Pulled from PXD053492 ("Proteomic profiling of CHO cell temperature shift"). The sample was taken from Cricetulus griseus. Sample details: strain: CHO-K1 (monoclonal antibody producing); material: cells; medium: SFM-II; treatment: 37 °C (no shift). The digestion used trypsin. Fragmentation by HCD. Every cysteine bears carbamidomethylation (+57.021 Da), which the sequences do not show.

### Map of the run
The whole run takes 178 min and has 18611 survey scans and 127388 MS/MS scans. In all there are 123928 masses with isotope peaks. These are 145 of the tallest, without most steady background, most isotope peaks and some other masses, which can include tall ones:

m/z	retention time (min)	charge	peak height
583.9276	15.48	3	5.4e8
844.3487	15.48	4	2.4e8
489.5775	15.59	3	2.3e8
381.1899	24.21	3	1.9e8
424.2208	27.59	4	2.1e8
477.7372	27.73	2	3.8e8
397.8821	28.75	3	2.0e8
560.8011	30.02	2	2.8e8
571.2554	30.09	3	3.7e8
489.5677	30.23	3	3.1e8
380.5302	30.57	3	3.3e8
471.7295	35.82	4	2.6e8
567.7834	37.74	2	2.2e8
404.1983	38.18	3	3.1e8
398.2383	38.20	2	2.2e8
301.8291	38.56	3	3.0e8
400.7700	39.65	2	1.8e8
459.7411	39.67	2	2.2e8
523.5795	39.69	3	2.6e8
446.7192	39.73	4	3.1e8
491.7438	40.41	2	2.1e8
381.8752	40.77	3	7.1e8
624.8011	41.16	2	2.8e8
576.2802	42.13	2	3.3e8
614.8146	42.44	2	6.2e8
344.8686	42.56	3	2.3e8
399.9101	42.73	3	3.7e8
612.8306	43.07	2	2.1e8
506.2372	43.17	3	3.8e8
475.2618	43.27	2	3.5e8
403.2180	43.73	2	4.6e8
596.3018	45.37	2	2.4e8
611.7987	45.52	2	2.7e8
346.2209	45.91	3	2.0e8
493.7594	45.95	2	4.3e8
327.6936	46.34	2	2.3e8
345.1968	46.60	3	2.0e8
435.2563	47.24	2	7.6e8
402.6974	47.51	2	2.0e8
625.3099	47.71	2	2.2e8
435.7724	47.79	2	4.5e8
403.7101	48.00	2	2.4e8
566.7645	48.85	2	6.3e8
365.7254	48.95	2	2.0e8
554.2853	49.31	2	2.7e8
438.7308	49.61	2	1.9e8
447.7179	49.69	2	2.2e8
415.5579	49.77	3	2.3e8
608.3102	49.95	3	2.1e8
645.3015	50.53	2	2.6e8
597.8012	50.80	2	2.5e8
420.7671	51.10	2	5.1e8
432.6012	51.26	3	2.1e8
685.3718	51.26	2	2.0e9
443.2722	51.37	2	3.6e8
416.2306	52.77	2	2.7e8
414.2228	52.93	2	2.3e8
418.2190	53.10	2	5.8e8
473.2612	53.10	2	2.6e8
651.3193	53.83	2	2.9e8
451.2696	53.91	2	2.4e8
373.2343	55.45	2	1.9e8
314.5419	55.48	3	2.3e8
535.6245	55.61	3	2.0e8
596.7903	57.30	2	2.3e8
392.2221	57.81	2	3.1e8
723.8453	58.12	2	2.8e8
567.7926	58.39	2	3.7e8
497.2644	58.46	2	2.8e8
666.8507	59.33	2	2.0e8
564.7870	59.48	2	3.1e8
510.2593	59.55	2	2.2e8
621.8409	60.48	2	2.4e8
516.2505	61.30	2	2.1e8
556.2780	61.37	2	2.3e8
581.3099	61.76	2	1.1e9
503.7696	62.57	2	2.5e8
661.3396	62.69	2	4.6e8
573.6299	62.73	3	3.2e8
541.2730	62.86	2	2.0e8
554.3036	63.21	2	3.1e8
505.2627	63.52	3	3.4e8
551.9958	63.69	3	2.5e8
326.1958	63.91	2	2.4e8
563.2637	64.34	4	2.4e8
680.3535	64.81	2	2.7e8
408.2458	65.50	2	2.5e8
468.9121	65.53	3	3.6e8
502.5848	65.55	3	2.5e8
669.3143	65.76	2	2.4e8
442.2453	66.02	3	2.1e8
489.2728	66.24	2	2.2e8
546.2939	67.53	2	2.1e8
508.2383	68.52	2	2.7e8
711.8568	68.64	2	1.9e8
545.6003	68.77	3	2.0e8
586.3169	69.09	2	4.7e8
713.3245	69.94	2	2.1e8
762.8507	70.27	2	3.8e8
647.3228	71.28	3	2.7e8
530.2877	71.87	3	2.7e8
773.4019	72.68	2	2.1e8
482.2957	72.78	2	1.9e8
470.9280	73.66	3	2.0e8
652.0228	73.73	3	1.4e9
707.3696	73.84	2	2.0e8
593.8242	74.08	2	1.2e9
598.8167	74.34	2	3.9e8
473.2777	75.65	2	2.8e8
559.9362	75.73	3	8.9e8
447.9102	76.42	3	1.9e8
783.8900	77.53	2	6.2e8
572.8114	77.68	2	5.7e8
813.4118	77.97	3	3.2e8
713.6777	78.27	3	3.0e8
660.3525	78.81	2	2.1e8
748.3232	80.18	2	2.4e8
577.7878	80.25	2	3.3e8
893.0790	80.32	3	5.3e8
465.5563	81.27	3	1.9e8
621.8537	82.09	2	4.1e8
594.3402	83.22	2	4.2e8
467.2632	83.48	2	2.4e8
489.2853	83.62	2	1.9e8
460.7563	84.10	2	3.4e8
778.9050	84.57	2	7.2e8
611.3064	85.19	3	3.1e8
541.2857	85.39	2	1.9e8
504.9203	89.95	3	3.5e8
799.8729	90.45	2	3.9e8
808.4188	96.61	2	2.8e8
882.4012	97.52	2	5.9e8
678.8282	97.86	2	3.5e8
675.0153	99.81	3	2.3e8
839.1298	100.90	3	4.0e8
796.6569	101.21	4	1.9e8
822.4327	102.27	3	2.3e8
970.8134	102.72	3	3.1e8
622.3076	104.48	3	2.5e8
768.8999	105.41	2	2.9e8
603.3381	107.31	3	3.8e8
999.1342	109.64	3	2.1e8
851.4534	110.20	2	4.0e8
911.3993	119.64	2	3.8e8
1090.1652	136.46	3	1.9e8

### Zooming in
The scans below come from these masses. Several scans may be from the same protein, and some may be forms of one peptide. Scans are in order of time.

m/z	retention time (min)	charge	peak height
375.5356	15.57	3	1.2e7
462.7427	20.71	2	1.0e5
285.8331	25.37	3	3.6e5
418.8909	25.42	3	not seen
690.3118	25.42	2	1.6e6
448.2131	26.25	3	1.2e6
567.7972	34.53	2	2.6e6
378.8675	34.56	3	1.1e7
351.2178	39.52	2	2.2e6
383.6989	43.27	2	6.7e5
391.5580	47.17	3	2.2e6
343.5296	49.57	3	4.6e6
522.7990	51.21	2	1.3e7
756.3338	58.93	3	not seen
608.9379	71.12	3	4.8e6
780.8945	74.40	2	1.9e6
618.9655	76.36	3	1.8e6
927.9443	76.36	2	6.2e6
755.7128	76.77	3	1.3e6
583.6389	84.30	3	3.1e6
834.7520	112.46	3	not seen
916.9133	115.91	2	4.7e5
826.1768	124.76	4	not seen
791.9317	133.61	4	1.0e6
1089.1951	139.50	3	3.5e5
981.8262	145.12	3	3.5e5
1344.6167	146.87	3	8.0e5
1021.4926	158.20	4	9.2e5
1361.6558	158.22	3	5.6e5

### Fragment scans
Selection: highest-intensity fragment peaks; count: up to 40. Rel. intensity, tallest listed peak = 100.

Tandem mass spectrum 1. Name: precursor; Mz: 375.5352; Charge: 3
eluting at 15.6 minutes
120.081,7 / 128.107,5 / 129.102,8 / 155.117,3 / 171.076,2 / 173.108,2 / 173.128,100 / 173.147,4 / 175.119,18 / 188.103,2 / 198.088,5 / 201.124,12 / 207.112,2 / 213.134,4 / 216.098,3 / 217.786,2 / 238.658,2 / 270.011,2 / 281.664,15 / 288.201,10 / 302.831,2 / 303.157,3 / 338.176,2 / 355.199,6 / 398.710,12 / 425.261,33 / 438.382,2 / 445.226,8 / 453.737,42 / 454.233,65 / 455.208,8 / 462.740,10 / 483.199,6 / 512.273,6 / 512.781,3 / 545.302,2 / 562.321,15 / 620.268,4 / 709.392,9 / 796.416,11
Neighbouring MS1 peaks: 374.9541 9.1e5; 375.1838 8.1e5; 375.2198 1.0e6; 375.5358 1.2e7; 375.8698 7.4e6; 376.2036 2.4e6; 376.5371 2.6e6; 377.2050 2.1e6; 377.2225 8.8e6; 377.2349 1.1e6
Peaks accounted for:
m/z 175.119: y(1)
m/z 288.201: y(2)
m/z 425.261: y(3)
m/z 213.134: y(3)^2
m/z 562.321: y(4)
m/z 281.664: y(4)^2
m/z 709.392: y(5)
m/z 355.199: y(5)^2
m/z 796.416: y(6)
m/z 398.710: y(6)^2
m/z 462.740: y(7)^2
m/z 512.273: y(8)^2
m/z 201.124: b(2)
m/z 545.302: y(4)-17
m/z 453.737: y(7)-18^2
m/z 454.233: y(7)-17^2
m/z 173.128: a(2)
m/z 188.103: internal QS-28
m/z 198.088: internal QS-18
m/z 216.098: internal QS
m/z 120.081: immonium F
Peptide call: TVQSFHHLR (0.99)

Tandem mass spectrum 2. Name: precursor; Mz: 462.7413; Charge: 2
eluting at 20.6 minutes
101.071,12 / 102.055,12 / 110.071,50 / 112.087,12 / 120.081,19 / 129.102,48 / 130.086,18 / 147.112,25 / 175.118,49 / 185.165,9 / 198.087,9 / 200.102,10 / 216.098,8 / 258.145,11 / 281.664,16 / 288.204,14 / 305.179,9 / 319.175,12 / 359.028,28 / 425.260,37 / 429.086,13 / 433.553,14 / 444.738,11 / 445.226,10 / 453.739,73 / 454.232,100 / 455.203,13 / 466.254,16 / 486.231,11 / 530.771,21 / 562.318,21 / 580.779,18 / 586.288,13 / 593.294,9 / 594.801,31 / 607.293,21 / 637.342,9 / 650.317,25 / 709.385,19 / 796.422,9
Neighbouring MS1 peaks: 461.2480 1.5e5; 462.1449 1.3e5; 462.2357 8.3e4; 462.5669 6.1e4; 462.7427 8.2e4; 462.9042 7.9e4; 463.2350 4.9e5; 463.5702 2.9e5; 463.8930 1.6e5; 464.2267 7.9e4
Relative to scan 1, the neutral mass is about 200.12 Da lighter. Recurring here: scan 1's y(1), y(2), y(3), y(4), y(4)^2, y(5) and y(6).
Peaks accounted for:
m/z 175.118: y(1)
m/z 288.204: y(2)
m/z 425.260: y(3)
m/z 562.318: y(4)
m/z 281.664: y(4)^2
m/z 709.385: y(5)
m/z 796.422: y(6)
m/z 216.098: b(2)
m/z 198.087: b(2)-18
m/z 101.071: a(1)
m/z 453.739: precursor-18^2
m/z 454.232: precursor-17^2
m/z 110.071: immonium H
m/z 112.087: immonium R-17
m/z 120.081: immonium F
Peptide call: QSFHHLR (0.99)

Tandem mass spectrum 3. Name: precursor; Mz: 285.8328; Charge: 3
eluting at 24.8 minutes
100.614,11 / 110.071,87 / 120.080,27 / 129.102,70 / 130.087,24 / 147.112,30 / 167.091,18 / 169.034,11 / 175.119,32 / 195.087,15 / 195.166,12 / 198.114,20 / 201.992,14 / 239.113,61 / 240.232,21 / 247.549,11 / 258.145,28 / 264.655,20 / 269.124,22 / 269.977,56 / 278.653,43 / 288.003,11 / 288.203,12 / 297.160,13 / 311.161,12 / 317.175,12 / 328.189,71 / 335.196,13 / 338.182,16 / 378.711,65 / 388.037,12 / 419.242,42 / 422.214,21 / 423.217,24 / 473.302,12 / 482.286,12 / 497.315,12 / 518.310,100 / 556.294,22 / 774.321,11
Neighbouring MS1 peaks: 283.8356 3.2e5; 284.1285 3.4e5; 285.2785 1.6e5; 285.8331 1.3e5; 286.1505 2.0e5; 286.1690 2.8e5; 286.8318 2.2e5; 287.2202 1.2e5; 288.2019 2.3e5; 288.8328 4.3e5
Peaks accounted for:
m/z 175.119: y(1)
m/z 288.203: y(2)
m/z 419.242: y(3)
m/z 518.310: y(4)
m/z 328.189: y(5)^2
m/z 378.711: y(6)^2
m/z 338.182: b(3)
m/z 110.071: immonium H
Peptide call: VTHVMIR (0.99)

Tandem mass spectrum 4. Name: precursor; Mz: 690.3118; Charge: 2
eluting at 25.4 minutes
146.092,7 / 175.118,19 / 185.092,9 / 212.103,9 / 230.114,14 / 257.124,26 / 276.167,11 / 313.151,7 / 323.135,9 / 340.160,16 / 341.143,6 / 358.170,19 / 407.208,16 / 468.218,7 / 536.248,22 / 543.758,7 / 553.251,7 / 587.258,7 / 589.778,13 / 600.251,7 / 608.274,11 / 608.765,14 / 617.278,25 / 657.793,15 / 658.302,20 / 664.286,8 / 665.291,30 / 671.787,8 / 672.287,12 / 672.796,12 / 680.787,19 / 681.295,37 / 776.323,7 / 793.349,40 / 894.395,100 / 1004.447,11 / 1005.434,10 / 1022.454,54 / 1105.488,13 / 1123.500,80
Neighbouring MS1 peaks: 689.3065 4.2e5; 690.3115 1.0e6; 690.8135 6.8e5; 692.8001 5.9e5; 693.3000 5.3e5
Peaks accounted for:
m/z 175.118: y(1)
m/z 276.167: y(2)
m/z 407.208: y(3)
m/z 536.248: y(4)
m/z 665.291: y(5)
m/z 793.349: y(6)
m/z 894.395: y(7)
m/z 1022.454: y(8)
m/z 1123.500: y(9)
m/z 257.124: b(3)
m/z 358.170: b(4)
m/z 776.323: y(6)-17
m/z 1004.447: y(8)-18
m/z 1005.434: y(8)-17
m/z 1105.488: y(9)-18
m/z 553.251: y(9)-18^2
m/z 617.278: y(10)-18^2
m/z 340.160: b(4)-18
m/z 341.143: b(4)-17
m/z 468.218: b(5)-18
m/z 212.103: internal QT-18
m/z 230.114: internal QT
Peptide call: GAQTQTQEEMTR (0.99)

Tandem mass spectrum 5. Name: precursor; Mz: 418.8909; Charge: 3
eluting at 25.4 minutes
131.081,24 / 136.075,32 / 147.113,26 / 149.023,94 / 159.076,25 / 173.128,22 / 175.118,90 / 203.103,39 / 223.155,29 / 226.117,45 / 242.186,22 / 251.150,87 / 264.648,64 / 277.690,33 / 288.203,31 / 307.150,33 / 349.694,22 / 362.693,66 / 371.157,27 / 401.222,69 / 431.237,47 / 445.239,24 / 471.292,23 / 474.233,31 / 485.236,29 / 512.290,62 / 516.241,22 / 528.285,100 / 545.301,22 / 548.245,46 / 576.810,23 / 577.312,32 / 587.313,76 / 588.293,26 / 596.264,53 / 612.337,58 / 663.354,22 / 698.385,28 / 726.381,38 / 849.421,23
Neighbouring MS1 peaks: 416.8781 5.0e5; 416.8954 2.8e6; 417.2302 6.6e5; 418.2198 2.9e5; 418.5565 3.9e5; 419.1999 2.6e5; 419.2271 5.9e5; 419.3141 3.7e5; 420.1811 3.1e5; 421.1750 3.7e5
Peaks accounted for:
m/z 175.118: y(1)
m/z 431.237: y(4)
m/z 528.285: y(5)
m/z 264.648: y(5)^2
m/z 512.290: y(9)^2
m/z 576.810: y(10)^2
m/z 516.241: b(4)
m/z 307.150: b(5)^2
m/z 726.381: b(6)
m/z 596.264: b(5)-17
m/z 203.103: a(2)
m/z 698.385: a(6)
m/z 226.117: internal PGA
m/z 577.312: y(10)^2 M+1
Peptide call: TEERPIPGAQR at M+1 (0.99)

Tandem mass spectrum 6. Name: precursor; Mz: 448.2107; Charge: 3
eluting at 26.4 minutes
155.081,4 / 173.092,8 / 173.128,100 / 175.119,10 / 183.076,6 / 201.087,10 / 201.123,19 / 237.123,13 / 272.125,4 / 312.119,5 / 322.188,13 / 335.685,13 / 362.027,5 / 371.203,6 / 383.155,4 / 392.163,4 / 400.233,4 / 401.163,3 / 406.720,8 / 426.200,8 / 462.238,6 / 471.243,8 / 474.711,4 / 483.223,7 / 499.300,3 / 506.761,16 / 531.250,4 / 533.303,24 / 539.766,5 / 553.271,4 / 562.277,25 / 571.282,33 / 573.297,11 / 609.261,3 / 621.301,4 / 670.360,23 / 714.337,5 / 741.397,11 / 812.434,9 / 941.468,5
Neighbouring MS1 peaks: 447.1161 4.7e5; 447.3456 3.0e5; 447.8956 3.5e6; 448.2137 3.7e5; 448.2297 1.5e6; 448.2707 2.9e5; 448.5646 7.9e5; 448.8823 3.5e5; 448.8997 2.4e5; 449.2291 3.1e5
Peaks accounted for:
m/z 175.119: y(1)
m/z 714.337: y(5)
m/z 426.200: y(6)^2
m/z 483.223: y(7)^2
m/z 539.766: y(8)^2
m/z 621.301: y(9)^2
m/z 474.711: y(7)-17^2
m/z 531.250: y(8)-17^2
m/z 237.123: a(2)
Peptide call: TYINHCELHR (0.90)

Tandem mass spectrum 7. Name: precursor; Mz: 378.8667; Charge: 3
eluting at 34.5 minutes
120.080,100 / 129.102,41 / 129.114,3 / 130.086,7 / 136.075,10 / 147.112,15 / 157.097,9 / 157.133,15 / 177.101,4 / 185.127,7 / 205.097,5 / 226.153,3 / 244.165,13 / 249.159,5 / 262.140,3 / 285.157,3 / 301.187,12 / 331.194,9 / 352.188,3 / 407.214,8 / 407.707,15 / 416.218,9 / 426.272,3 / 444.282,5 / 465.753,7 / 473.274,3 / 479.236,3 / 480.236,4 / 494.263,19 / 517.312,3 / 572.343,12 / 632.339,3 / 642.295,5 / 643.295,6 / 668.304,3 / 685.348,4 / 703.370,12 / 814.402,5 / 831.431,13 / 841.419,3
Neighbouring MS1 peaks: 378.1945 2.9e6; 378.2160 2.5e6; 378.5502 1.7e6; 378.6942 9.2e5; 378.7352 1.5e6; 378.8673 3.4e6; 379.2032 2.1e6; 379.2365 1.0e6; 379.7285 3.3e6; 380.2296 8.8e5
Peaks accounted for:
m/z 147.112: y(1)
m/z 262.140: y(2)
m/z 517.312: y(4)
m/z 632.339: y(5)
m/z 703.370: y(6)
m/z 352.188: y(6)^2
m/z 831.431: y(7)
m/z 416.218: y(7)^2
m/z 465.753: y(8)^2
m/z 494.263: y(9)^2
m/z 205.097: b(2)
m/z 129.102: y(1)-18
m/z 130.086: y(1)-17
m/z 814.402: y(7)-17
m/z 407.214: y(7)-18^2
m/z 407.707: y(7)-17^2
m/z 177.101: a(2)
m/z 157.097: internal GV
m/z 285.157: internal GVQ
m/z 120.080: immonium F
m/z 129.114: immonium R
Peptide call: FGVQADRVDK (0.99)

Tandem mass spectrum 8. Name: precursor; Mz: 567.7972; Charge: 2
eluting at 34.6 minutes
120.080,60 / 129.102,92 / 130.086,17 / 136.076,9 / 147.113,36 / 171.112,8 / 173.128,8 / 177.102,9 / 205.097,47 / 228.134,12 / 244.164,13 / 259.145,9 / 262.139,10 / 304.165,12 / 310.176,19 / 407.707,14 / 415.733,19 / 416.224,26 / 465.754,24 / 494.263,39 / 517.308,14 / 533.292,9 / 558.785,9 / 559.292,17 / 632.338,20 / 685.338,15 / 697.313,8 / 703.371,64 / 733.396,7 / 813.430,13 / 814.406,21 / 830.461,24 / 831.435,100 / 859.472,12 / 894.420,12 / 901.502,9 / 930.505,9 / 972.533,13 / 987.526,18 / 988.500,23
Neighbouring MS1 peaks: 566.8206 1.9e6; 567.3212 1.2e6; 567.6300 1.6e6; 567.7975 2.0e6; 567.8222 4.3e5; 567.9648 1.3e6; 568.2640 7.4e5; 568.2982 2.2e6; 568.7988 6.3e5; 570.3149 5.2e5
The same neutral mass as scan 7, at another charge and at about the same time. Shared peaks include scan 7's y(2), y(4), y(5), y(6), y(7), y(7)^2, y(8)^2 and y(9)^2.
Peaks accounted for:
m/z 147.113: y(1)
m/z 262.139: y(2)
m/z 517.308: y(4)
m/z 632.338: y(5)
m/z 703.371: y(6)
m/z 831.435: y(7)
m/z 416.224: y(7)^2
m/z 930.505: y(8)
m/z 465.754: y(8)^2
m/z 987.526: y(9)
m/z 494.263: y(9)^2
m/z 205.097: b(2)
m/z 304.165: b(3)
m/z 129.102: y(1)-18
m/z 130.086: y(1)-17
m/z 813.430: y(7)-18
m/z 814.406: y(7)-17
m/z 407.707: y(7)-17^2
m/z 177.102: a(2)
m/z 558.785: precursor-18^2
m/z 559.292: precursor-17^2
m/z 228.134: internal VQ
m/z 120.080: immonium F
Peptide call: FGVQADRVDK (0.99)

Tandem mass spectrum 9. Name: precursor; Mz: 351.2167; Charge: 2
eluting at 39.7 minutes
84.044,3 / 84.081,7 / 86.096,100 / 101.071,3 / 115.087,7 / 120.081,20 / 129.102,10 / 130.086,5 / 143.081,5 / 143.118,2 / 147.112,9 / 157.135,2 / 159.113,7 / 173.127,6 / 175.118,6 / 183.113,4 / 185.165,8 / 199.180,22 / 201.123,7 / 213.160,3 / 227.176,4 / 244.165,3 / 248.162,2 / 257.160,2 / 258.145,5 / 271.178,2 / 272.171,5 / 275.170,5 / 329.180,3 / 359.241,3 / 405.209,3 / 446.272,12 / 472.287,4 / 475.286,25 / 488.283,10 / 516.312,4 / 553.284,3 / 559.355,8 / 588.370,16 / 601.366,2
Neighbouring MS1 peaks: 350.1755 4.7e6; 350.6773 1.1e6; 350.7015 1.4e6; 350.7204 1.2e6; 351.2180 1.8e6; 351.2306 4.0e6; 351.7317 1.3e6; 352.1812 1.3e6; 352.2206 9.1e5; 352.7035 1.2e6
Peaks accounted for:
m/z 175.118: y(1)
m/z 359.241: y(3)
m/z 559.355: y(5)
m/z 143.081: b(2)
m/z 271.178: y(5)-18^2
m/z 115.087: a(2)
m/z 86.096: immonium L/I
Peptide call: AAVTLAR (0.20) / ALASALR (0.20) / KGLGAQK (0.20)
Another sequence also explains some of the peaks.

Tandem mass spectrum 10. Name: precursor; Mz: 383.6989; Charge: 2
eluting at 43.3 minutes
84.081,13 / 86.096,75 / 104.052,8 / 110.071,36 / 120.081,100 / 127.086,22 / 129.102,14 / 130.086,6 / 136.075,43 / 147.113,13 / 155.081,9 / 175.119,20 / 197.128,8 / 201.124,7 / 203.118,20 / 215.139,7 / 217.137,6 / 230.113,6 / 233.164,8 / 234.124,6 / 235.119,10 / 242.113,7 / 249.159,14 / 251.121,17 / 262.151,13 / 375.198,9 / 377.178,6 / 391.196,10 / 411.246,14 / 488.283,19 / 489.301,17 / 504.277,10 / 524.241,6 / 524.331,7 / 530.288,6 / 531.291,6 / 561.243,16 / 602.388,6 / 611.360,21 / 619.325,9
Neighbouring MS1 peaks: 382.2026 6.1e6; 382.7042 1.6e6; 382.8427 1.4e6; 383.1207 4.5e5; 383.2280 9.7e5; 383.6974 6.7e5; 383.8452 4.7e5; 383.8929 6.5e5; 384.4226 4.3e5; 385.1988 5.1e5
Peaks accounted for:
m/z 147.113: y(1)
m/z 375.198: y(4)
m/z 488.283: y(5)
m/z 619.325: y(6)
m/z 129.102: y(1)-18
m/z 130.086: y(1)-17
m/z 251.121: a(2)
m/z 84.081: immonium K-17
m/z 86.096: immonium L/I
m/z 104.052: immonium M
m/z 120.081: immonium F
Peptide call: FMIGNGK (0.99)

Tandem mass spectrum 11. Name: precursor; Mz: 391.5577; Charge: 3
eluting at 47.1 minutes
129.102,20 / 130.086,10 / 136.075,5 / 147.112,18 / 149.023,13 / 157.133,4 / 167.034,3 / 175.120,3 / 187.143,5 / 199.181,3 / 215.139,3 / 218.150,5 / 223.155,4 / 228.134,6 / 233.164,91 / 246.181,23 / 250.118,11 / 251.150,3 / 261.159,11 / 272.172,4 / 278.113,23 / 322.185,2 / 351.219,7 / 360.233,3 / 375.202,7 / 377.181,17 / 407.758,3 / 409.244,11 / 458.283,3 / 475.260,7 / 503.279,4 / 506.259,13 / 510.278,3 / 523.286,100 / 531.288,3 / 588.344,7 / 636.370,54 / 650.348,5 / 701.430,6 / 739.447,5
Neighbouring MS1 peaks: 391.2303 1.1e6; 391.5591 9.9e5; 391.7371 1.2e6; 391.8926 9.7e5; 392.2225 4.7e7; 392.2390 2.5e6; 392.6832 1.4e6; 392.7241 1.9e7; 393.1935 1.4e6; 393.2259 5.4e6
Peaks accounted for:
m/z 147.112: y(1)
m/z 360.233: y(3)
m/z 475.260: y(4)
m/z 588.344: y(5)
m/z 701.430: y(6)
m/z 351.219: y(6)^2
m/z 407.758: y(7)^2
m/z 458.283: y(8)^2
m/z 129.102: y(1)-18
m/z 130.086: y(1)-17
Peptide call: EGATILLDGRK (0.90)

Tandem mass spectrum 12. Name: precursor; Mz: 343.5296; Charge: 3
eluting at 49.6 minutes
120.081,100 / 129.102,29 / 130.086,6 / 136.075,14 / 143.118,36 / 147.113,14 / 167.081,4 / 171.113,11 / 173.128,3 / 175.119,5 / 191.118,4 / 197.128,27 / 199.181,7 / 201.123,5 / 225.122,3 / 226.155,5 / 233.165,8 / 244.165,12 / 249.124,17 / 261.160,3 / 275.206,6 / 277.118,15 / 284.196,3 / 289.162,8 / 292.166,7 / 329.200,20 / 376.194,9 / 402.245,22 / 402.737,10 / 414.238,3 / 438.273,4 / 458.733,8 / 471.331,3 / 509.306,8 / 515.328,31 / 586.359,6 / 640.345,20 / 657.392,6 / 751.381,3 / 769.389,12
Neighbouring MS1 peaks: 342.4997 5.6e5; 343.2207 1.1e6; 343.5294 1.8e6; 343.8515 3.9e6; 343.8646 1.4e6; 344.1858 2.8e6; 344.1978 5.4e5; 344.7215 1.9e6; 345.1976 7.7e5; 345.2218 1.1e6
Peaks accounted for: none
Peptide call: not identified

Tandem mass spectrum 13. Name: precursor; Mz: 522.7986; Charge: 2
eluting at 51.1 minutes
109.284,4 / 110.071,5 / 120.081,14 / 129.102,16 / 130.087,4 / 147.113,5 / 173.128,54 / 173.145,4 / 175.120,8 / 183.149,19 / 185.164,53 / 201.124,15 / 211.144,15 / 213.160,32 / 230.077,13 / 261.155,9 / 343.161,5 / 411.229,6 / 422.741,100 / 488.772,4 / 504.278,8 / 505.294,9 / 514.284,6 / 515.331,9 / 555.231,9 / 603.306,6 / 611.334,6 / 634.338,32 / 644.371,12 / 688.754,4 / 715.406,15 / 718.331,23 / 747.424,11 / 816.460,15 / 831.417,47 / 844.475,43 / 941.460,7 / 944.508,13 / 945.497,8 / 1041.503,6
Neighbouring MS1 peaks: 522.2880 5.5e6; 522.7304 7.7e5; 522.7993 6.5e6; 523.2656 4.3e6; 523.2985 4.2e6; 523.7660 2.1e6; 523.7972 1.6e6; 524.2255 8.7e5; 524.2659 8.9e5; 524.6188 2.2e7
Peaks accounted for:
m/z 147.113: y(1)
m/z 505.294: y(5)
m/z 634.338: y(6)
m/z 747.424: y(7)
m/z 844.475: y(8)
m/z 422.741: y(8)^2
m/z 201.124: b(2)
m/z 611.334: b(6)
m/z 129.102: y(1)-18
m/z 130.087: y(1)-17
m/z 173.128: a(2)
m/z 514.284: precursor-17^2
m/z 183.149: internal PI-28
m/z 211.144: internal PI
Peptide call: TVPIEAVTSK (0.99)
Probably co-isolated: NDTAENLLR (2+, m/z 523.27): y(1) 175.120, b(2) 230.077, y(4) 515.331, y(5) 644.371, y(6) 715.406, y(7) 816.460

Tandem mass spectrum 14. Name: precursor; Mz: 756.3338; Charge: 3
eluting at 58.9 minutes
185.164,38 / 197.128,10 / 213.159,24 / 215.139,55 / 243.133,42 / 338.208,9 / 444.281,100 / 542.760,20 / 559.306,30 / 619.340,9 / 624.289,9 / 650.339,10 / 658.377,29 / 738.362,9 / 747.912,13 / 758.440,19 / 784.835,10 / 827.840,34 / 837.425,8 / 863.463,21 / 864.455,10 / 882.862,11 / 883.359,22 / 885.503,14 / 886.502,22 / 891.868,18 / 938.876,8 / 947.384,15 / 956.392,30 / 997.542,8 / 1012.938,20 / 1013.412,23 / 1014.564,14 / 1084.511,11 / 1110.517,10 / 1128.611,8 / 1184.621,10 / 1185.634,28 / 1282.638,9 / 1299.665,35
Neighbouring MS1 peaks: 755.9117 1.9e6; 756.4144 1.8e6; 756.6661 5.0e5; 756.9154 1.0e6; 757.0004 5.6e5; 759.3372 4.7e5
Peaks accounted for:
m/z 619.340: y(7)
m/z 863.463: y(9)
m/z 1110.517: y(11)
m/z 624.289: y(12)^2
m/z 827.840: y(15)^2
m/z 891.868: y(16)^2
m/z 956.392: y(17)^2
m/z 1012.938: y(18)^2
m/z 243.133: b(2)
m/z 882.862: y(16)-18^2
m/z 883.359: y(16)-17^2
m/z 947.384: y(17)-18^2
m/z 338.208: b(3)-18
m/z 215.139: a(2)
Peptide call: ELLEQSCCHSCPFASTAAAK (0.90)
Probably co-isolated: VLNGNQQVVDPSLK (2+, m/z 755.91): b(2) 213.159, y(4) 444.281, y(5) 559.306, y(6) 658.377, y(8) 885.503, y(11) 1184.621

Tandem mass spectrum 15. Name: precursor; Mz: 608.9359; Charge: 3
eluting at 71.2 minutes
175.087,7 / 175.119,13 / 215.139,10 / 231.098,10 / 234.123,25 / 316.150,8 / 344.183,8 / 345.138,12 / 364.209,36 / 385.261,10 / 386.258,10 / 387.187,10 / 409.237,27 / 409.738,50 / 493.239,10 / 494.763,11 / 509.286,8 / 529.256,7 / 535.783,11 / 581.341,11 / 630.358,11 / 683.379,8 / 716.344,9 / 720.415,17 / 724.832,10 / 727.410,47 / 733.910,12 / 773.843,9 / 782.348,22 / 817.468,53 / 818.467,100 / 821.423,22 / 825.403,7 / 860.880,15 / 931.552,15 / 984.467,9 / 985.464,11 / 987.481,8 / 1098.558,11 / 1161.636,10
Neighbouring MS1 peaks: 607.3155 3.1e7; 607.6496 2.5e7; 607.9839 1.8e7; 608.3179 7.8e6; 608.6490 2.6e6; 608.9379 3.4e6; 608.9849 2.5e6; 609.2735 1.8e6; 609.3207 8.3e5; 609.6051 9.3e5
Peaks accounted for:
m/z 825.403: y(7)
m/z 724.832: y(13)^2
m/z 782.348: y(14)^2
m/z 773.843: y(14)-17^2
m/z 234.123: a(2)
Peptide call: NFDNGDSHLDSSEFLK (0.60)

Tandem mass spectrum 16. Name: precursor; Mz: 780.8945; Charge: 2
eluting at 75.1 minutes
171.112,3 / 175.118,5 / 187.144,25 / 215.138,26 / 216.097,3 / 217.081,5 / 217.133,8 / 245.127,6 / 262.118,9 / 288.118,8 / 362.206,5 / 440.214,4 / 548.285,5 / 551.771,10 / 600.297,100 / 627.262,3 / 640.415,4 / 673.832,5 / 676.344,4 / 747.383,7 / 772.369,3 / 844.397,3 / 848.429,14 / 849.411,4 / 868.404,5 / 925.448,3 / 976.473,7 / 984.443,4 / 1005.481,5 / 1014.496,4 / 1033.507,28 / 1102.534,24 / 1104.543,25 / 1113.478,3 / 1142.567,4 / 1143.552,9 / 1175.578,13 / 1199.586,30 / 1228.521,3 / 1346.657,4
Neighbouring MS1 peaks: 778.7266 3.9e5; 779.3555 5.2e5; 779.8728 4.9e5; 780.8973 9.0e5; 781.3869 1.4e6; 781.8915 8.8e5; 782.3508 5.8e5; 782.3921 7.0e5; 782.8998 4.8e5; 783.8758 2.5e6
Peaks accounted for:
m/z 175.118: y(1)
m/z 1142.567: y(9)
m/z 1199.586: y(10)
m/z 600.297: y(10)^2
m/z 1346.657: y(11)
m/z 673.832: y(11)^2
m/z 215.138: b(2)
m/z 362.206: b(3)
m/z 187.144: a(2)
Peptide call: TIFGNLNPVWDER (0.25)
Probably co-isolated: GLSEAAGQTAQMLER (2+, m/z 781.38): b(2) 171.112, y(4) 548.285, y(5) 676.344, y(6) 747.383, y(7) 848.429, b(11) 1014.496

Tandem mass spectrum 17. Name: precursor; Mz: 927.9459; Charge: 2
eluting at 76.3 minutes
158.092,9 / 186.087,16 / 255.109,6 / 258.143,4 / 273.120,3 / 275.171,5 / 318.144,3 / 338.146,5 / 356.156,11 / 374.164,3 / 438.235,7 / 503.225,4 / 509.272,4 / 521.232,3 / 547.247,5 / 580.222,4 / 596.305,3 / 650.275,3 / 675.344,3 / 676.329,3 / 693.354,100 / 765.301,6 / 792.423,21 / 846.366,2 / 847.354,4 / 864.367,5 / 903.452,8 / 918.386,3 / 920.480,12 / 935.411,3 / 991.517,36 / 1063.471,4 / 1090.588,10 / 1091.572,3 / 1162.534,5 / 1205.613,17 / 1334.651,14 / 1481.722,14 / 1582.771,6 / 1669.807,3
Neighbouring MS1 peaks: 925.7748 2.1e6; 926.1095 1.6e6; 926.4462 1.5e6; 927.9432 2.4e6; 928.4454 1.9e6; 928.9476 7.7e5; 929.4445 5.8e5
Peaks accounted for:
m/z 275.171: y(2)
m/z 438.235: y(3)
m/z 509.272: y(4)
m/z 596.305: y(5)
m/z 693.354: y(6)
m/z 792.423: y(7)
m/z 920.480: y(8)
m/z 991.517: y(9)
m/z 1090.588: y(10)
m/z 1205.613: y(11)
m/z 1334.651: y(12)
m/z 1481.722: y(13)
m/z 1582.771: y(14)
m/z 1669.807: y(15)
m/z 186.087: b(2)
m/z 273.120: b(3)
m/z 374.164: b(4)
m/z 521.232: b(5)
m/z 650.275: b(6)
m/z 765.301: b(7)
m/z 864.367: b(8)
m/z 935.411: b(9)
m/z 1063.471: b(10)
m/z 1162.534: b(11)
m/z 258.143: y(2)-17
m/z 675.344: y(6)-18
m/z 676.329: y(6)-17
m/z 903.452: y(8)-17
m/z 255.109: b(3)-18
m/z 356.156: b(4)-18
m/z 503.225: b(5)-18
m/z 846.366: b(8)-18
m/z 847.354: b(8)-17
m/z 918.386: b(9)-17
m/z 158.092: a(2)
m/z 547.247: internal PSAYQ
Peptide call: NASTFEDVAQVPSAYQK (0.99)

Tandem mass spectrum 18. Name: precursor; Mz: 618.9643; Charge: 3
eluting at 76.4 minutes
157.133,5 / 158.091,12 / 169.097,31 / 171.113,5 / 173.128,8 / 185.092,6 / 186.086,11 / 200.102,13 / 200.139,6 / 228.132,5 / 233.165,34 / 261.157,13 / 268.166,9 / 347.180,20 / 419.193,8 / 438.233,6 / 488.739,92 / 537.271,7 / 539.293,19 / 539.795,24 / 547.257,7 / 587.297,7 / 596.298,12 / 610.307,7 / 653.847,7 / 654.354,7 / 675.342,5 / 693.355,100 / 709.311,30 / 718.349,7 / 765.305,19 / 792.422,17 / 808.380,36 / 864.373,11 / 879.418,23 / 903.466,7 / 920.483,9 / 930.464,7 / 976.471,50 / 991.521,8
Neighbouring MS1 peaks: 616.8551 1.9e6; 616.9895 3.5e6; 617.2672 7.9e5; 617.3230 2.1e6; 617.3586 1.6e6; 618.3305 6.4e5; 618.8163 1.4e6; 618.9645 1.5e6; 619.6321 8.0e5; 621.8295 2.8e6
The same neutral mass as scan 17, in a different charge state and at about the same time. Recurring here: that scan's b(7), b(8), y(3), y(5), y(6), y(7), y(8) and y(9).
Peaks accounted for:
m/z 438.233: y(3)
m/z 596.298: y(5)
m/z 693.355: y(6)
m/z 347.180: y(6)^2
m/z 792.422: y(7)
m/z 920.483: y(8)
m/z 991.521: y(9)
m/z 186.086: b(2)
m/z 765.305: b(7)
m/z 864.373: b(8)
m/z 675.342: y(6)-18
m/z 903.466: y(8)-17
m/z 158.091: a(2)
m/z 419.193: internal PSAY
Peptide call: NASTFEDVAQVPSAYQK (0.99)
Probably co-isolated: FLPAVGDENFK (2+, m/z 618.82): b(2) 261.157, y(6) 709.311, y(7) 808.380, y(8) 879.418, y(9) 976.471

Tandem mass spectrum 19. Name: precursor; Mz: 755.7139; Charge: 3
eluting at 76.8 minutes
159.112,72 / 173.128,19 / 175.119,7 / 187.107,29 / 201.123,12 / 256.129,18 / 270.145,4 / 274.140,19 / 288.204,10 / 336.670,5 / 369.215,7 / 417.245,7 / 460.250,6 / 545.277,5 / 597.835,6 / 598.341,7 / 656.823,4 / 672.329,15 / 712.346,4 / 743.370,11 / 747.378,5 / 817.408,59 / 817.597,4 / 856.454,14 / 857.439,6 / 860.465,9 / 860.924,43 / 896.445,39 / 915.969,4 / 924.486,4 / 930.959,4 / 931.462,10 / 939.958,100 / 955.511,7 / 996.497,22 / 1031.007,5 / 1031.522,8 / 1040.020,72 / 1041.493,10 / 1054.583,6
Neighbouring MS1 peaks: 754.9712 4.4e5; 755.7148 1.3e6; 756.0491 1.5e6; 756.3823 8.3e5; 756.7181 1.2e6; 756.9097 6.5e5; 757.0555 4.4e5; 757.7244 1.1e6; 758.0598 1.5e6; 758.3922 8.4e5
Peaks accounted for:
m/z 175.119: y(1)
m/z 288.204: y(2)
m/z 417.245: y(3)
m/z 712.346: y(11)^2
m/z 817.408: y(13)^2
m/z 860.924: y(14)^2
m/z 896.445: y(15)^2
m/z 939.958: y(16)^2
m/z 996.497: y(17)^2
m/z 1040.020: y(18)^2
m/z 187.107: b(2)
m/z 274.140: b(3)
m/z 930.959: y(16)-18^2
m/z 1031.007: y(18)-18^2
m/z 256.129: b(3)-18
m/z 369.215: b(4)-18
m/z 159.112: a(2)
m/z 173.128: internal SL-28
m/z 201.123: internal SL
m/z 931.462: y(16)-18^2 M+1
Peptide call: SVSLSASPIVCYQANRDELR (0.99)
Probably co-isolated: SGFQQAASEHGLVVIAPDTSPR (3+, m/z 756.38): y(4) 460.250, y(6) 672.329, y(7) 743.370, y(8) 856.454, y(10) 1054.583

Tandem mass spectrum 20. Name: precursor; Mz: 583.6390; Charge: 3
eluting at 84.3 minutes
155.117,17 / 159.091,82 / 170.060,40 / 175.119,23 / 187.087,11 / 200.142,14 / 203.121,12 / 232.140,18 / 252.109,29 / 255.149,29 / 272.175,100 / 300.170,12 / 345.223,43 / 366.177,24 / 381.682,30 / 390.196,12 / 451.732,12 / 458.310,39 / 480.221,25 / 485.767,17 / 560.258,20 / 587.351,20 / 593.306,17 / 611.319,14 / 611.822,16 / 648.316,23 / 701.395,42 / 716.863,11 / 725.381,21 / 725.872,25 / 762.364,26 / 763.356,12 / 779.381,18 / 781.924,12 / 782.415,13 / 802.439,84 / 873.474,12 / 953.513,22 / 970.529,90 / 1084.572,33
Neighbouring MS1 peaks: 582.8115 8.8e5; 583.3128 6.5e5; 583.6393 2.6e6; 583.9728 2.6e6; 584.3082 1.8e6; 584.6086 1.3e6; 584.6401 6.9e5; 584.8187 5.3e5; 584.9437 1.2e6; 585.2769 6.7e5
Peaks accounted for:
m/z 175.119: y(1)
m/z 232.140: y(2)
m/z 345.223: y(3)
m/z 458.310: y(4)
m/z 587.351: y(5)
m/z 701.395: y(6)
m/z 802.439: y(7)
m/z 873.474: y(8)
m/z 970.529: y(9)
m/z 485.767: y(9)^2
m/z 1084.572: y(10)
m/z 611.319: y(11)^2
m/z 725.381: y(13)^2
m/z 781.924: y(14)^2
m/z 300.170: b(2)
m/z 779.381: b(6)
m/z 390.196: b(6)^2
m/z 716.863: y(13)-17^2
m/z 381.682: b(6)-17^2
m/z 272.175: a(2)
m/z 252.109: internal HN
m/z 366.177: internal DIH
m/z 480.221: internal DIHN
m/z 159.091: immonium W
m/z 611.822: y(11)^2 M+1
Peptide call: WIDIHNPATNEIIGR (0.99)

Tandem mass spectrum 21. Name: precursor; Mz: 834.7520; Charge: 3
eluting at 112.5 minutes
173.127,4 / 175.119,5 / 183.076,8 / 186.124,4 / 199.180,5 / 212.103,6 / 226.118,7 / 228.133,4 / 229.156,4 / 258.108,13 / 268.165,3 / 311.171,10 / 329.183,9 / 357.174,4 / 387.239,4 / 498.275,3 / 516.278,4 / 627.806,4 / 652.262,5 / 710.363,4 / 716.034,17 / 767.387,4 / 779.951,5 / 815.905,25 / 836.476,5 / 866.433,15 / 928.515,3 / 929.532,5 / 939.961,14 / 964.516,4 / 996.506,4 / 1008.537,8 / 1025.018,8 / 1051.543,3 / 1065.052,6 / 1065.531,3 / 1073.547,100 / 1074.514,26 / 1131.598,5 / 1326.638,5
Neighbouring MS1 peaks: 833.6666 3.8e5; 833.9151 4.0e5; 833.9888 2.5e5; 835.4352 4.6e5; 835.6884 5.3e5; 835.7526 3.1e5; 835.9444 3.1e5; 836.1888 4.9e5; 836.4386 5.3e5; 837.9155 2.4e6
Peaks accounted for:
m/z 175.119: y(1)
m/z 964.516: y(7)
m/z 767.387: y(12)^2
m/z 815.905: y(13)^2
m/z 866.433: y(14)^2
m/z 939.961: y(15)^2
m/z 996.506: y(16)^2
m/z 1025.018: y(17)^2
m/z 1073.547: y(18)^2
m/z 258.108: b(3)
m/z 357.174: b(4)
m/z 183.076: b(2)-18
m/z 329.183: a(4)
m/z 228.133: internal AGV
m/z 268.165: internal PGL
m/z 311.171: internal GVPG
m/z 516.278: internal PGLFT
Peptide call: EAGVPGLFTPPEDLDRVYELER (0.90)

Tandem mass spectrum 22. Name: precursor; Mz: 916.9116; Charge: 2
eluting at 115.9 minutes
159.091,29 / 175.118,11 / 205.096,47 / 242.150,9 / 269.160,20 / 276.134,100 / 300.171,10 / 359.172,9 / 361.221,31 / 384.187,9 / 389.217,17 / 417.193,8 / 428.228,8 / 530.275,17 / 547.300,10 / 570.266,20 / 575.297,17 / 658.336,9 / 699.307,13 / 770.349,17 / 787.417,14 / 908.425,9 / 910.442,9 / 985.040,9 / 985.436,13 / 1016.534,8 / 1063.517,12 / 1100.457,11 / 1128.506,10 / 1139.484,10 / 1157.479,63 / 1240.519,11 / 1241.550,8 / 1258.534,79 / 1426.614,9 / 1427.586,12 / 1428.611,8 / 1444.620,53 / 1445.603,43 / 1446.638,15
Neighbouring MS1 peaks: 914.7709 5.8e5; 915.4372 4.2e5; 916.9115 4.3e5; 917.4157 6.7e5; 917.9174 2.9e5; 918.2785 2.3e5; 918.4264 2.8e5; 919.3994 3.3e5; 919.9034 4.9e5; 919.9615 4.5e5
Peaks accounted for: none
Peptide call: no peptide assigned

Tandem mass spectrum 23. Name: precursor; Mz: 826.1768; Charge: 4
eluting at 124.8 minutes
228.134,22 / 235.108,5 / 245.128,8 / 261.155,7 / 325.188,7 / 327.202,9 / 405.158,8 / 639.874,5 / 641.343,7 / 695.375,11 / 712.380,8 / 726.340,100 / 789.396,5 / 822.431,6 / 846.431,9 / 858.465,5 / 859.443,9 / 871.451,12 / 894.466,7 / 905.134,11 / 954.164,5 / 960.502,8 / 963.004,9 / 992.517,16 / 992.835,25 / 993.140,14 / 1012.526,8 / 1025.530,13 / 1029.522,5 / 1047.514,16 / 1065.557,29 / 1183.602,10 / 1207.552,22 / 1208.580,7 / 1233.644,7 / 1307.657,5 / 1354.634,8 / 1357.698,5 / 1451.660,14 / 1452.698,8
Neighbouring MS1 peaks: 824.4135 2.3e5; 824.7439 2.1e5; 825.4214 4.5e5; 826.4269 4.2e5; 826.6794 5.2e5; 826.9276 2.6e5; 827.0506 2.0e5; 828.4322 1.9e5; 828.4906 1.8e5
Peaks accounted for:
m/z 261.155: y(3)
m/z 846.431: y(9)
m/z 894.466: y(18)^2
m/z 963.004: y(19)^2
m/z 1012.526: y(20)^2
m/z 1183.602: y(23)^2
m/z 822.431: y(24)^3
m/z 871.451: y(25)^3
m/z 905.134: y(26)^3
m/z 954.164: y(27)^3
m/z 992.517: y(28)^3
m/z 1025.530: y(29)^3
m/z 228.134: b(2)
m/z 327.202: b(3)
m/z 1208.580: y(12)-17
m/z 1047.514: b(9)-18
Peptide call: NLVDFTFVENVVHGHILAAEHLSQDAALGGK (0.90)
Probably co-isolated: TVPFCSTFAAFFTR (2+, m/z 826.39): y(5) 641.343, y(6) 712.380, y(7) 859.443, y(10) 1207.552

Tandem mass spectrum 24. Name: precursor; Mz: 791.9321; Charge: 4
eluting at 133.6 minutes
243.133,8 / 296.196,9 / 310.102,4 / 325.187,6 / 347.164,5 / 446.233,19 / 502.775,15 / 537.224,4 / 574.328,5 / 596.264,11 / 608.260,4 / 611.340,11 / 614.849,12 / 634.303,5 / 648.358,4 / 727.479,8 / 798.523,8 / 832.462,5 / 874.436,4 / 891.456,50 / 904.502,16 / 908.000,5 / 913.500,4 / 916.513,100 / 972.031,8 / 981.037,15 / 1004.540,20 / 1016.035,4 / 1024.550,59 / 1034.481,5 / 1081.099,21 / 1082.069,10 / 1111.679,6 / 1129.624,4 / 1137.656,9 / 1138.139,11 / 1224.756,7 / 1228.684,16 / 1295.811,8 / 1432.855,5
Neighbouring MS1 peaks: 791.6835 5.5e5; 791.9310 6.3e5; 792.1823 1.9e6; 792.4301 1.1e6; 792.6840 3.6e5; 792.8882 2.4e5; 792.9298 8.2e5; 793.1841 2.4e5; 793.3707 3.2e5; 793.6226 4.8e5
Peaks accounted for:
m/z 727.479: y(6)
m/z 798.523: y(7)
m/z 1111.679: y(10)
m/z 1224.756: y(11)
m/z 1295.811: y(12)
m/z 1432.855: y(13)
m/z 832.462: y(15)^2
m/z 916.513: y(17)^2
m/z 611.340: y(17)^3
m/z 981.037: y(18)^2
m/z 1024.550: y(19)^2
m/z 1081.099: y(20)^2
m/z 1137.656: y(21)^2
m/z 596.264: b(6)
m/z 891.456: b(9)
m/z 1004.540: b(10)
m/z 908.000: y(17)-17^2
m/z 972.031: y(18)-18^2
m/z 1016.035: y(19)-17^2
m/z 310.102: b(3)-17
m/z 874.436: b(9)-17
m/z 243.133: internal LE
m/z 296.196: internal PVV
m/z 537.224: internal PACAH
m/z 608.260: internal PACAHA
Peptide call: NPDPTAPVVLLSEPACAHALEALATLLRPK (0.90)

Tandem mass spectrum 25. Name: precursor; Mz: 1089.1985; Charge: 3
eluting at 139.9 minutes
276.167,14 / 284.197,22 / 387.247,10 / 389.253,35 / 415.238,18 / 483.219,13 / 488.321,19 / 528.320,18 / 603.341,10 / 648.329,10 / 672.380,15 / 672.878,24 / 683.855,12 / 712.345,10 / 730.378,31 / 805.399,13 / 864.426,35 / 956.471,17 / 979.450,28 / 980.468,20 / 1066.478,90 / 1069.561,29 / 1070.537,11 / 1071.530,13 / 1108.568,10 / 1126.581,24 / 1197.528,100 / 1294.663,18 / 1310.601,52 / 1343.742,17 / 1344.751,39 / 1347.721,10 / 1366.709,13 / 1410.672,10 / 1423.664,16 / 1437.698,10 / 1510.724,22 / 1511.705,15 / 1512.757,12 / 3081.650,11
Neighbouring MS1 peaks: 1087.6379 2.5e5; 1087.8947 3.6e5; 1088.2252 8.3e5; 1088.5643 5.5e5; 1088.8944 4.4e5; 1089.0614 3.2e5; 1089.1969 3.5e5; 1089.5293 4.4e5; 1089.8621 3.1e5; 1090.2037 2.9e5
Peaks accounted for:
m/z 276.167: y(2)
m/z 389.253: y(3)
m/z 488.321: y(4)
m/z 603.341: y(5)
m/z 864.426: y(7)
m/z 979.450: y(8)
m/z 1066.478: y(9)
m/z 1197.528: y(10)
m/z 1310.601: y(11)
m/z 1423.664: y(12)
m/z 712.345: y(12)^2
m/z 1510.724: y(13)
m/z 415.238: b(4)
m/z 528.320: b(5)
m/z 730.378: b(7)
m/z 956.471: b(9)
m/z 1069.561: b(10)
m/z 1126.581: b(11)
m/z 1294.663: b(13)
m/z 1108.568: b(11)-18
m/z 1347.721: b(14)-18
m/z 284.197: internal GLL
m/z 483.219: internal PAAADG
Peptide call: LMGLLSDPELGPAAADGFSLLMSDCTDVLTR (0.99)

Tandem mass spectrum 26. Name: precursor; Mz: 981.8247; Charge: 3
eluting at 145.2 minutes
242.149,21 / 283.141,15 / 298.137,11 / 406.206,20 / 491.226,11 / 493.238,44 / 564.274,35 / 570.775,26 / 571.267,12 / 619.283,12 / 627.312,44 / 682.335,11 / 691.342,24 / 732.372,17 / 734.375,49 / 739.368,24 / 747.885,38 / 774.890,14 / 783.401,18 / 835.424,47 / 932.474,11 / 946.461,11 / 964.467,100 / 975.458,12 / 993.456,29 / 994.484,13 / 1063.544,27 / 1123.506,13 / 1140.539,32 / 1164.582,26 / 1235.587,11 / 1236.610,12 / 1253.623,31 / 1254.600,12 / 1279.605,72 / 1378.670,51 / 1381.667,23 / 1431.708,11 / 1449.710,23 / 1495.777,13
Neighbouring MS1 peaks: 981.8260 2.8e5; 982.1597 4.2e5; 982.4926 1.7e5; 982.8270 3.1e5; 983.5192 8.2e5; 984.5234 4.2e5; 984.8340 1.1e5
Peaks accounted for:
m/z 406.206: y(4)
m/z 493.238: y(5)
m/z 564.274: y(6)
m/z 734.375: y(8)
m/z 835.424: y(9)
m/z 964.467: y(10)
m/z 1063.544: y(11)
m/z 1164.582: y(12)
m/z 1279.605: y(13)
m/z 1378.670: y(14)
m/z 1449.710: y(15)
m/z 993.456: b(9)
m/z 1140.539: b(10)
m/z 1253.623: b(11)
m/z 1381.667: b(12)
m/z 946.461: y(10)-18
m/z 1431.708: y(15)-18
m/z 491.226: b(5)-17
m/z 619.283: b(6)-17
m/z 732.372: b(7)-17
m/z 975.458: b(9)-18
m/z 1123.506: b(10)-17
m/z 1235.587: b(11)-18
m/z 1236.610: b(11)-17
m/z 242.149: internal QL
m/z 283.141: internal PGQ
Peptide call: QPPGQQLDEFLQLAVDTVETGLASGSSR (0.99)

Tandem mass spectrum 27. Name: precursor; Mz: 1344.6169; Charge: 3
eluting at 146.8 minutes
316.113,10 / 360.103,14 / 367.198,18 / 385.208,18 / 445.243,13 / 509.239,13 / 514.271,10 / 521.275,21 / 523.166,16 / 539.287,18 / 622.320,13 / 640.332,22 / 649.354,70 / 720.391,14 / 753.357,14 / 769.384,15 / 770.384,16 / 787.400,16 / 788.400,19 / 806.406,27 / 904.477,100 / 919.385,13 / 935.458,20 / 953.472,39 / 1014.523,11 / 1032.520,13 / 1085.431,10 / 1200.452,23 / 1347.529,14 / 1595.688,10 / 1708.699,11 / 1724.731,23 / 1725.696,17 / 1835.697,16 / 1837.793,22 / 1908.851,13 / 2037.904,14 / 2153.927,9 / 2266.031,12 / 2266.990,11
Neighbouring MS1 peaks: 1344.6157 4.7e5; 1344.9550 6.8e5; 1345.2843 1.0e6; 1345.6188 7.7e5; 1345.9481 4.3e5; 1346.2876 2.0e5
Peaks accounted for:
m/z 649.354: y(6)
m/z 720.391: y(7)
m/z 904.477: y(9)
m/z 445.243: b(4)
m/z 806.406: b(7)
m/z 953.472: b(8)
m/z 1595.688: b(14)
m/z 1724.731: b(15)
m/z 1908.851: b(17)
m/z 2037.904: b(18)
m/z 1014.523: y(10)-18
m/z 788.400: b(7)-18
m/z 935.458: b(8)-18
m/z 316.113: internal AED
m/z 360.103: internal DED
m/z 385.208: internal PSVT
m/z 509.239: internal FPTY
m/z 523.166: internal YDED
m/z 753.357: internal PFPTYF
Peptide call: SLPFPTYFPDGDEEELAEDLYDEDVLQPSAPSVTFV (0.90)

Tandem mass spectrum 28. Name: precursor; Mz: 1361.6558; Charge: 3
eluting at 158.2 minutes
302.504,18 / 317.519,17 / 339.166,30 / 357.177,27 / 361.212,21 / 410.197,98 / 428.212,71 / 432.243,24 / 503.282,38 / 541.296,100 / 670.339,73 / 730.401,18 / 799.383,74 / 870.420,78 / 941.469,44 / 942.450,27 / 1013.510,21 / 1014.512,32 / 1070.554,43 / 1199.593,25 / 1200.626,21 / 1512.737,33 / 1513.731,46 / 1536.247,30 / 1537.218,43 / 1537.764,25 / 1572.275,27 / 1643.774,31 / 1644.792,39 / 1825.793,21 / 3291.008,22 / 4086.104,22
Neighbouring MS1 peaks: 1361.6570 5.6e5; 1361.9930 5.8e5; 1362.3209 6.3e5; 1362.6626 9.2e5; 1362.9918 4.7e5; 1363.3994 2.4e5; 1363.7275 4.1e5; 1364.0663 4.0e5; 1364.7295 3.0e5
Peaks accounted for:
m/z 361.212: y(3)
m/z 432.243: y(4)
m/z 503.282: y(5)
m/z 730.401: y(7)
m/z 1013.510: y(10)
m/z 1070.554: y(11)
m/z 1199.593: y(12)
m/z 1512.737: y(15)
m/z 1643.774: y(16)
m/z 1536.247: y(29)^2
m/z 357.177: b(4)
m/z 428.212: b(5)
m/z 541.296: b(6)
m/z 670.339: b(7)
m/z 799.383: b(8)
m/z 870.420: b(9)
m/z 941.469: b(10)
m/z 339.166: b(4)-18
m/z 410.197: b(5)-18
m/z 1513.731: y(15) M+1
Peptide call: (ac)-AAATALEEAAAPLDALCGLVQDFVMGQQEGPADQVAADVK (0.90)

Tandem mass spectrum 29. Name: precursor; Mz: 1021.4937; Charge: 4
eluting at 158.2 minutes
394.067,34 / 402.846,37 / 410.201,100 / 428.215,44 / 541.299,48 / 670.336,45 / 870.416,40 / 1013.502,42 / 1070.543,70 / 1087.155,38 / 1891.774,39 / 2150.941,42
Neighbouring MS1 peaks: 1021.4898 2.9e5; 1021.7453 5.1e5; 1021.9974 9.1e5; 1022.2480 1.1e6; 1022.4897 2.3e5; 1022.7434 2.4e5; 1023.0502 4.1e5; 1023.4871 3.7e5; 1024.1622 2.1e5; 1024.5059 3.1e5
The same neutral mass as scan 28, in a different charge state and at about the same time. Recurring here: that scan's b(5), b(6), b(7), b(9) and y(11).
Peaks accounted for:
m/z 1070.543: y(11)
m/z 428.215: b(5)
m/z 541.299: b(6)
m/z 670.336: b(7)
m/z 870.416: b(9)
m/z 410.201: b(5)-18
Peptide call: (ac)-AAATALEEAAAPLDALCGLVQDFVMGQQEGPADQVAADVK (0.60)

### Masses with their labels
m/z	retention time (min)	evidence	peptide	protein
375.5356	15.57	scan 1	TVQSFHHLR	Nsdhl
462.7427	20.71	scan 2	QSFHHLR	Nsdhl
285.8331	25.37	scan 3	VTHVMIR	Ptpn11
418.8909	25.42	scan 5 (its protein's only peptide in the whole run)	TEERPIPGAQR at M+1	Tns3 (rests on one peptide)
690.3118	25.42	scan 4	GAQTQTQEEMTR	Fstl1
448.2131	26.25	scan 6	TYINHCELHR	Fstl1
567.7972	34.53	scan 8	FGVQADRVDK	Cttn
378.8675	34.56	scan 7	FGVQADRVDK	Cttn
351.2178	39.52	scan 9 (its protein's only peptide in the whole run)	AAVTLAR (only a guess)	Protein inscuteable homolog (A0A9J7FVB3), if the peptide is right (rests on one peptide)
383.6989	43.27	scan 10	FMIGNGK	Nsdhl
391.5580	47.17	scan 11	EGATILLDGRK	Aldh6a1
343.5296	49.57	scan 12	unknown	-
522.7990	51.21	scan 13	TVPIEAVTSK	Cttn
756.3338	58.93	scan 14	ELLEQSCCHSCPFASTAAAK	Mms19
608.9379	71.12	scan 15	NFDNGDSHLDSSEFLK (uncertain)	Fstl1, if the peptide is right
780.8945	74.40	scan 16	TIFGNLNPVWDER (only a guess)	Unc13c, if the peptide is right
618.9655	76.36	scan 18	NASTFEDVAQVPSAYQK	Cttn
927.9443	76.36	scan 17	NASTFEDVAQVPSAYQK	Cttn
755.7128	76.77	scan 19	SVSLSASPIVCYQANRDELR	Fstl1
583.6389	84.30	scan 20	WIDIHNPATNEIIGR	Aldh6a1
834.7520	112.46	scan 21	EAGVPGLFTPPEDLDRVYELER	DPH2
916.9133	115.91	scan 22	unknown	-
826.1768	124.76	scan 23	NLVDFTFVENVVHGHILAAEHLSQDAALGGK	Nsdhl
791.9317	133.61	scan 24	NPDPTAPVVLLSEPACAHALEALATLLRPK	DPH2
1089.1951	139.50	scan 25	LMGLLSDPELGPAAADGFSLLMSDCTDVLTR	Mms19
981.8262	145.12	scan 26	QPPGQQLDEFLQLAVDTVETGLASGSSR	Mms19
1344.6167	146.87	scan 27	SLPFPTYFPDGDEEELAEDLYDEDVLQPSAPSVTFV	Mrpl3
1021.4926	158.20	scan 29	(ac)-AAATALEEAAAPLDALCGLVQDFVMGQQEGPADQVAADVK (uncertain)	Mms19, if the peptide is right
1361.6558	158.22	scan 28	(ac)-AAATALEEAAAPLDALCGLVQDFVMGQQEGPADQVAADVK	Mms19

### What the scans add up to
- Scans 1, 2, 10 and 23: 4 peptides of Sterol-4-alpha-carboxylate 3-dehydrogenase, decarboxylating (Nsdhl, A0A8C2M9Y1). These scans cover residues 211-248 and 347-355 of its 358 residues.
- Scans 4, 6 and 19: 3 peptides of Follistatin-related protein 1 (Fstl1, A0A8C2MME4). These scans cover residues 70-79, 101-120 and 272-283 of its 306 residues. Scan 15 may belong here too.
- Scans 7, 8, 13, 17 and 18: 3 peptides of Src substrate cortactin (Cttn, G3HQ69). These scans cover residues 162-171 and 320-346 of its 550 residues.
- Scans 11 and 20: 2 peptides of Methylmalonate-semialdehyde/malonate-semialdehyde dehydrogenase [acylating], mitochondrial (Aldh6a1, A0A8C2N1P2). These scans cover residues 57-71 and 378-388 of its 536 residues.
- Scans 14, 25, 26 and 28: 4 peptides of MMS19 nucleotide excision repair protein (Mms19, A0A8C2MUL4). These scans cover residues 2-41, 741-760, 769-796 and 825-855 of its 1031 residues. Scan 29 may belong here too.
- Scans 21 and 24: 2 peptides of 2-(3-amino-3-carboxypropyl)histidine synthase subunit 2 (DPH2, Q002B5). These scans cover residues 16-37 and 142-171 of its 489 residues.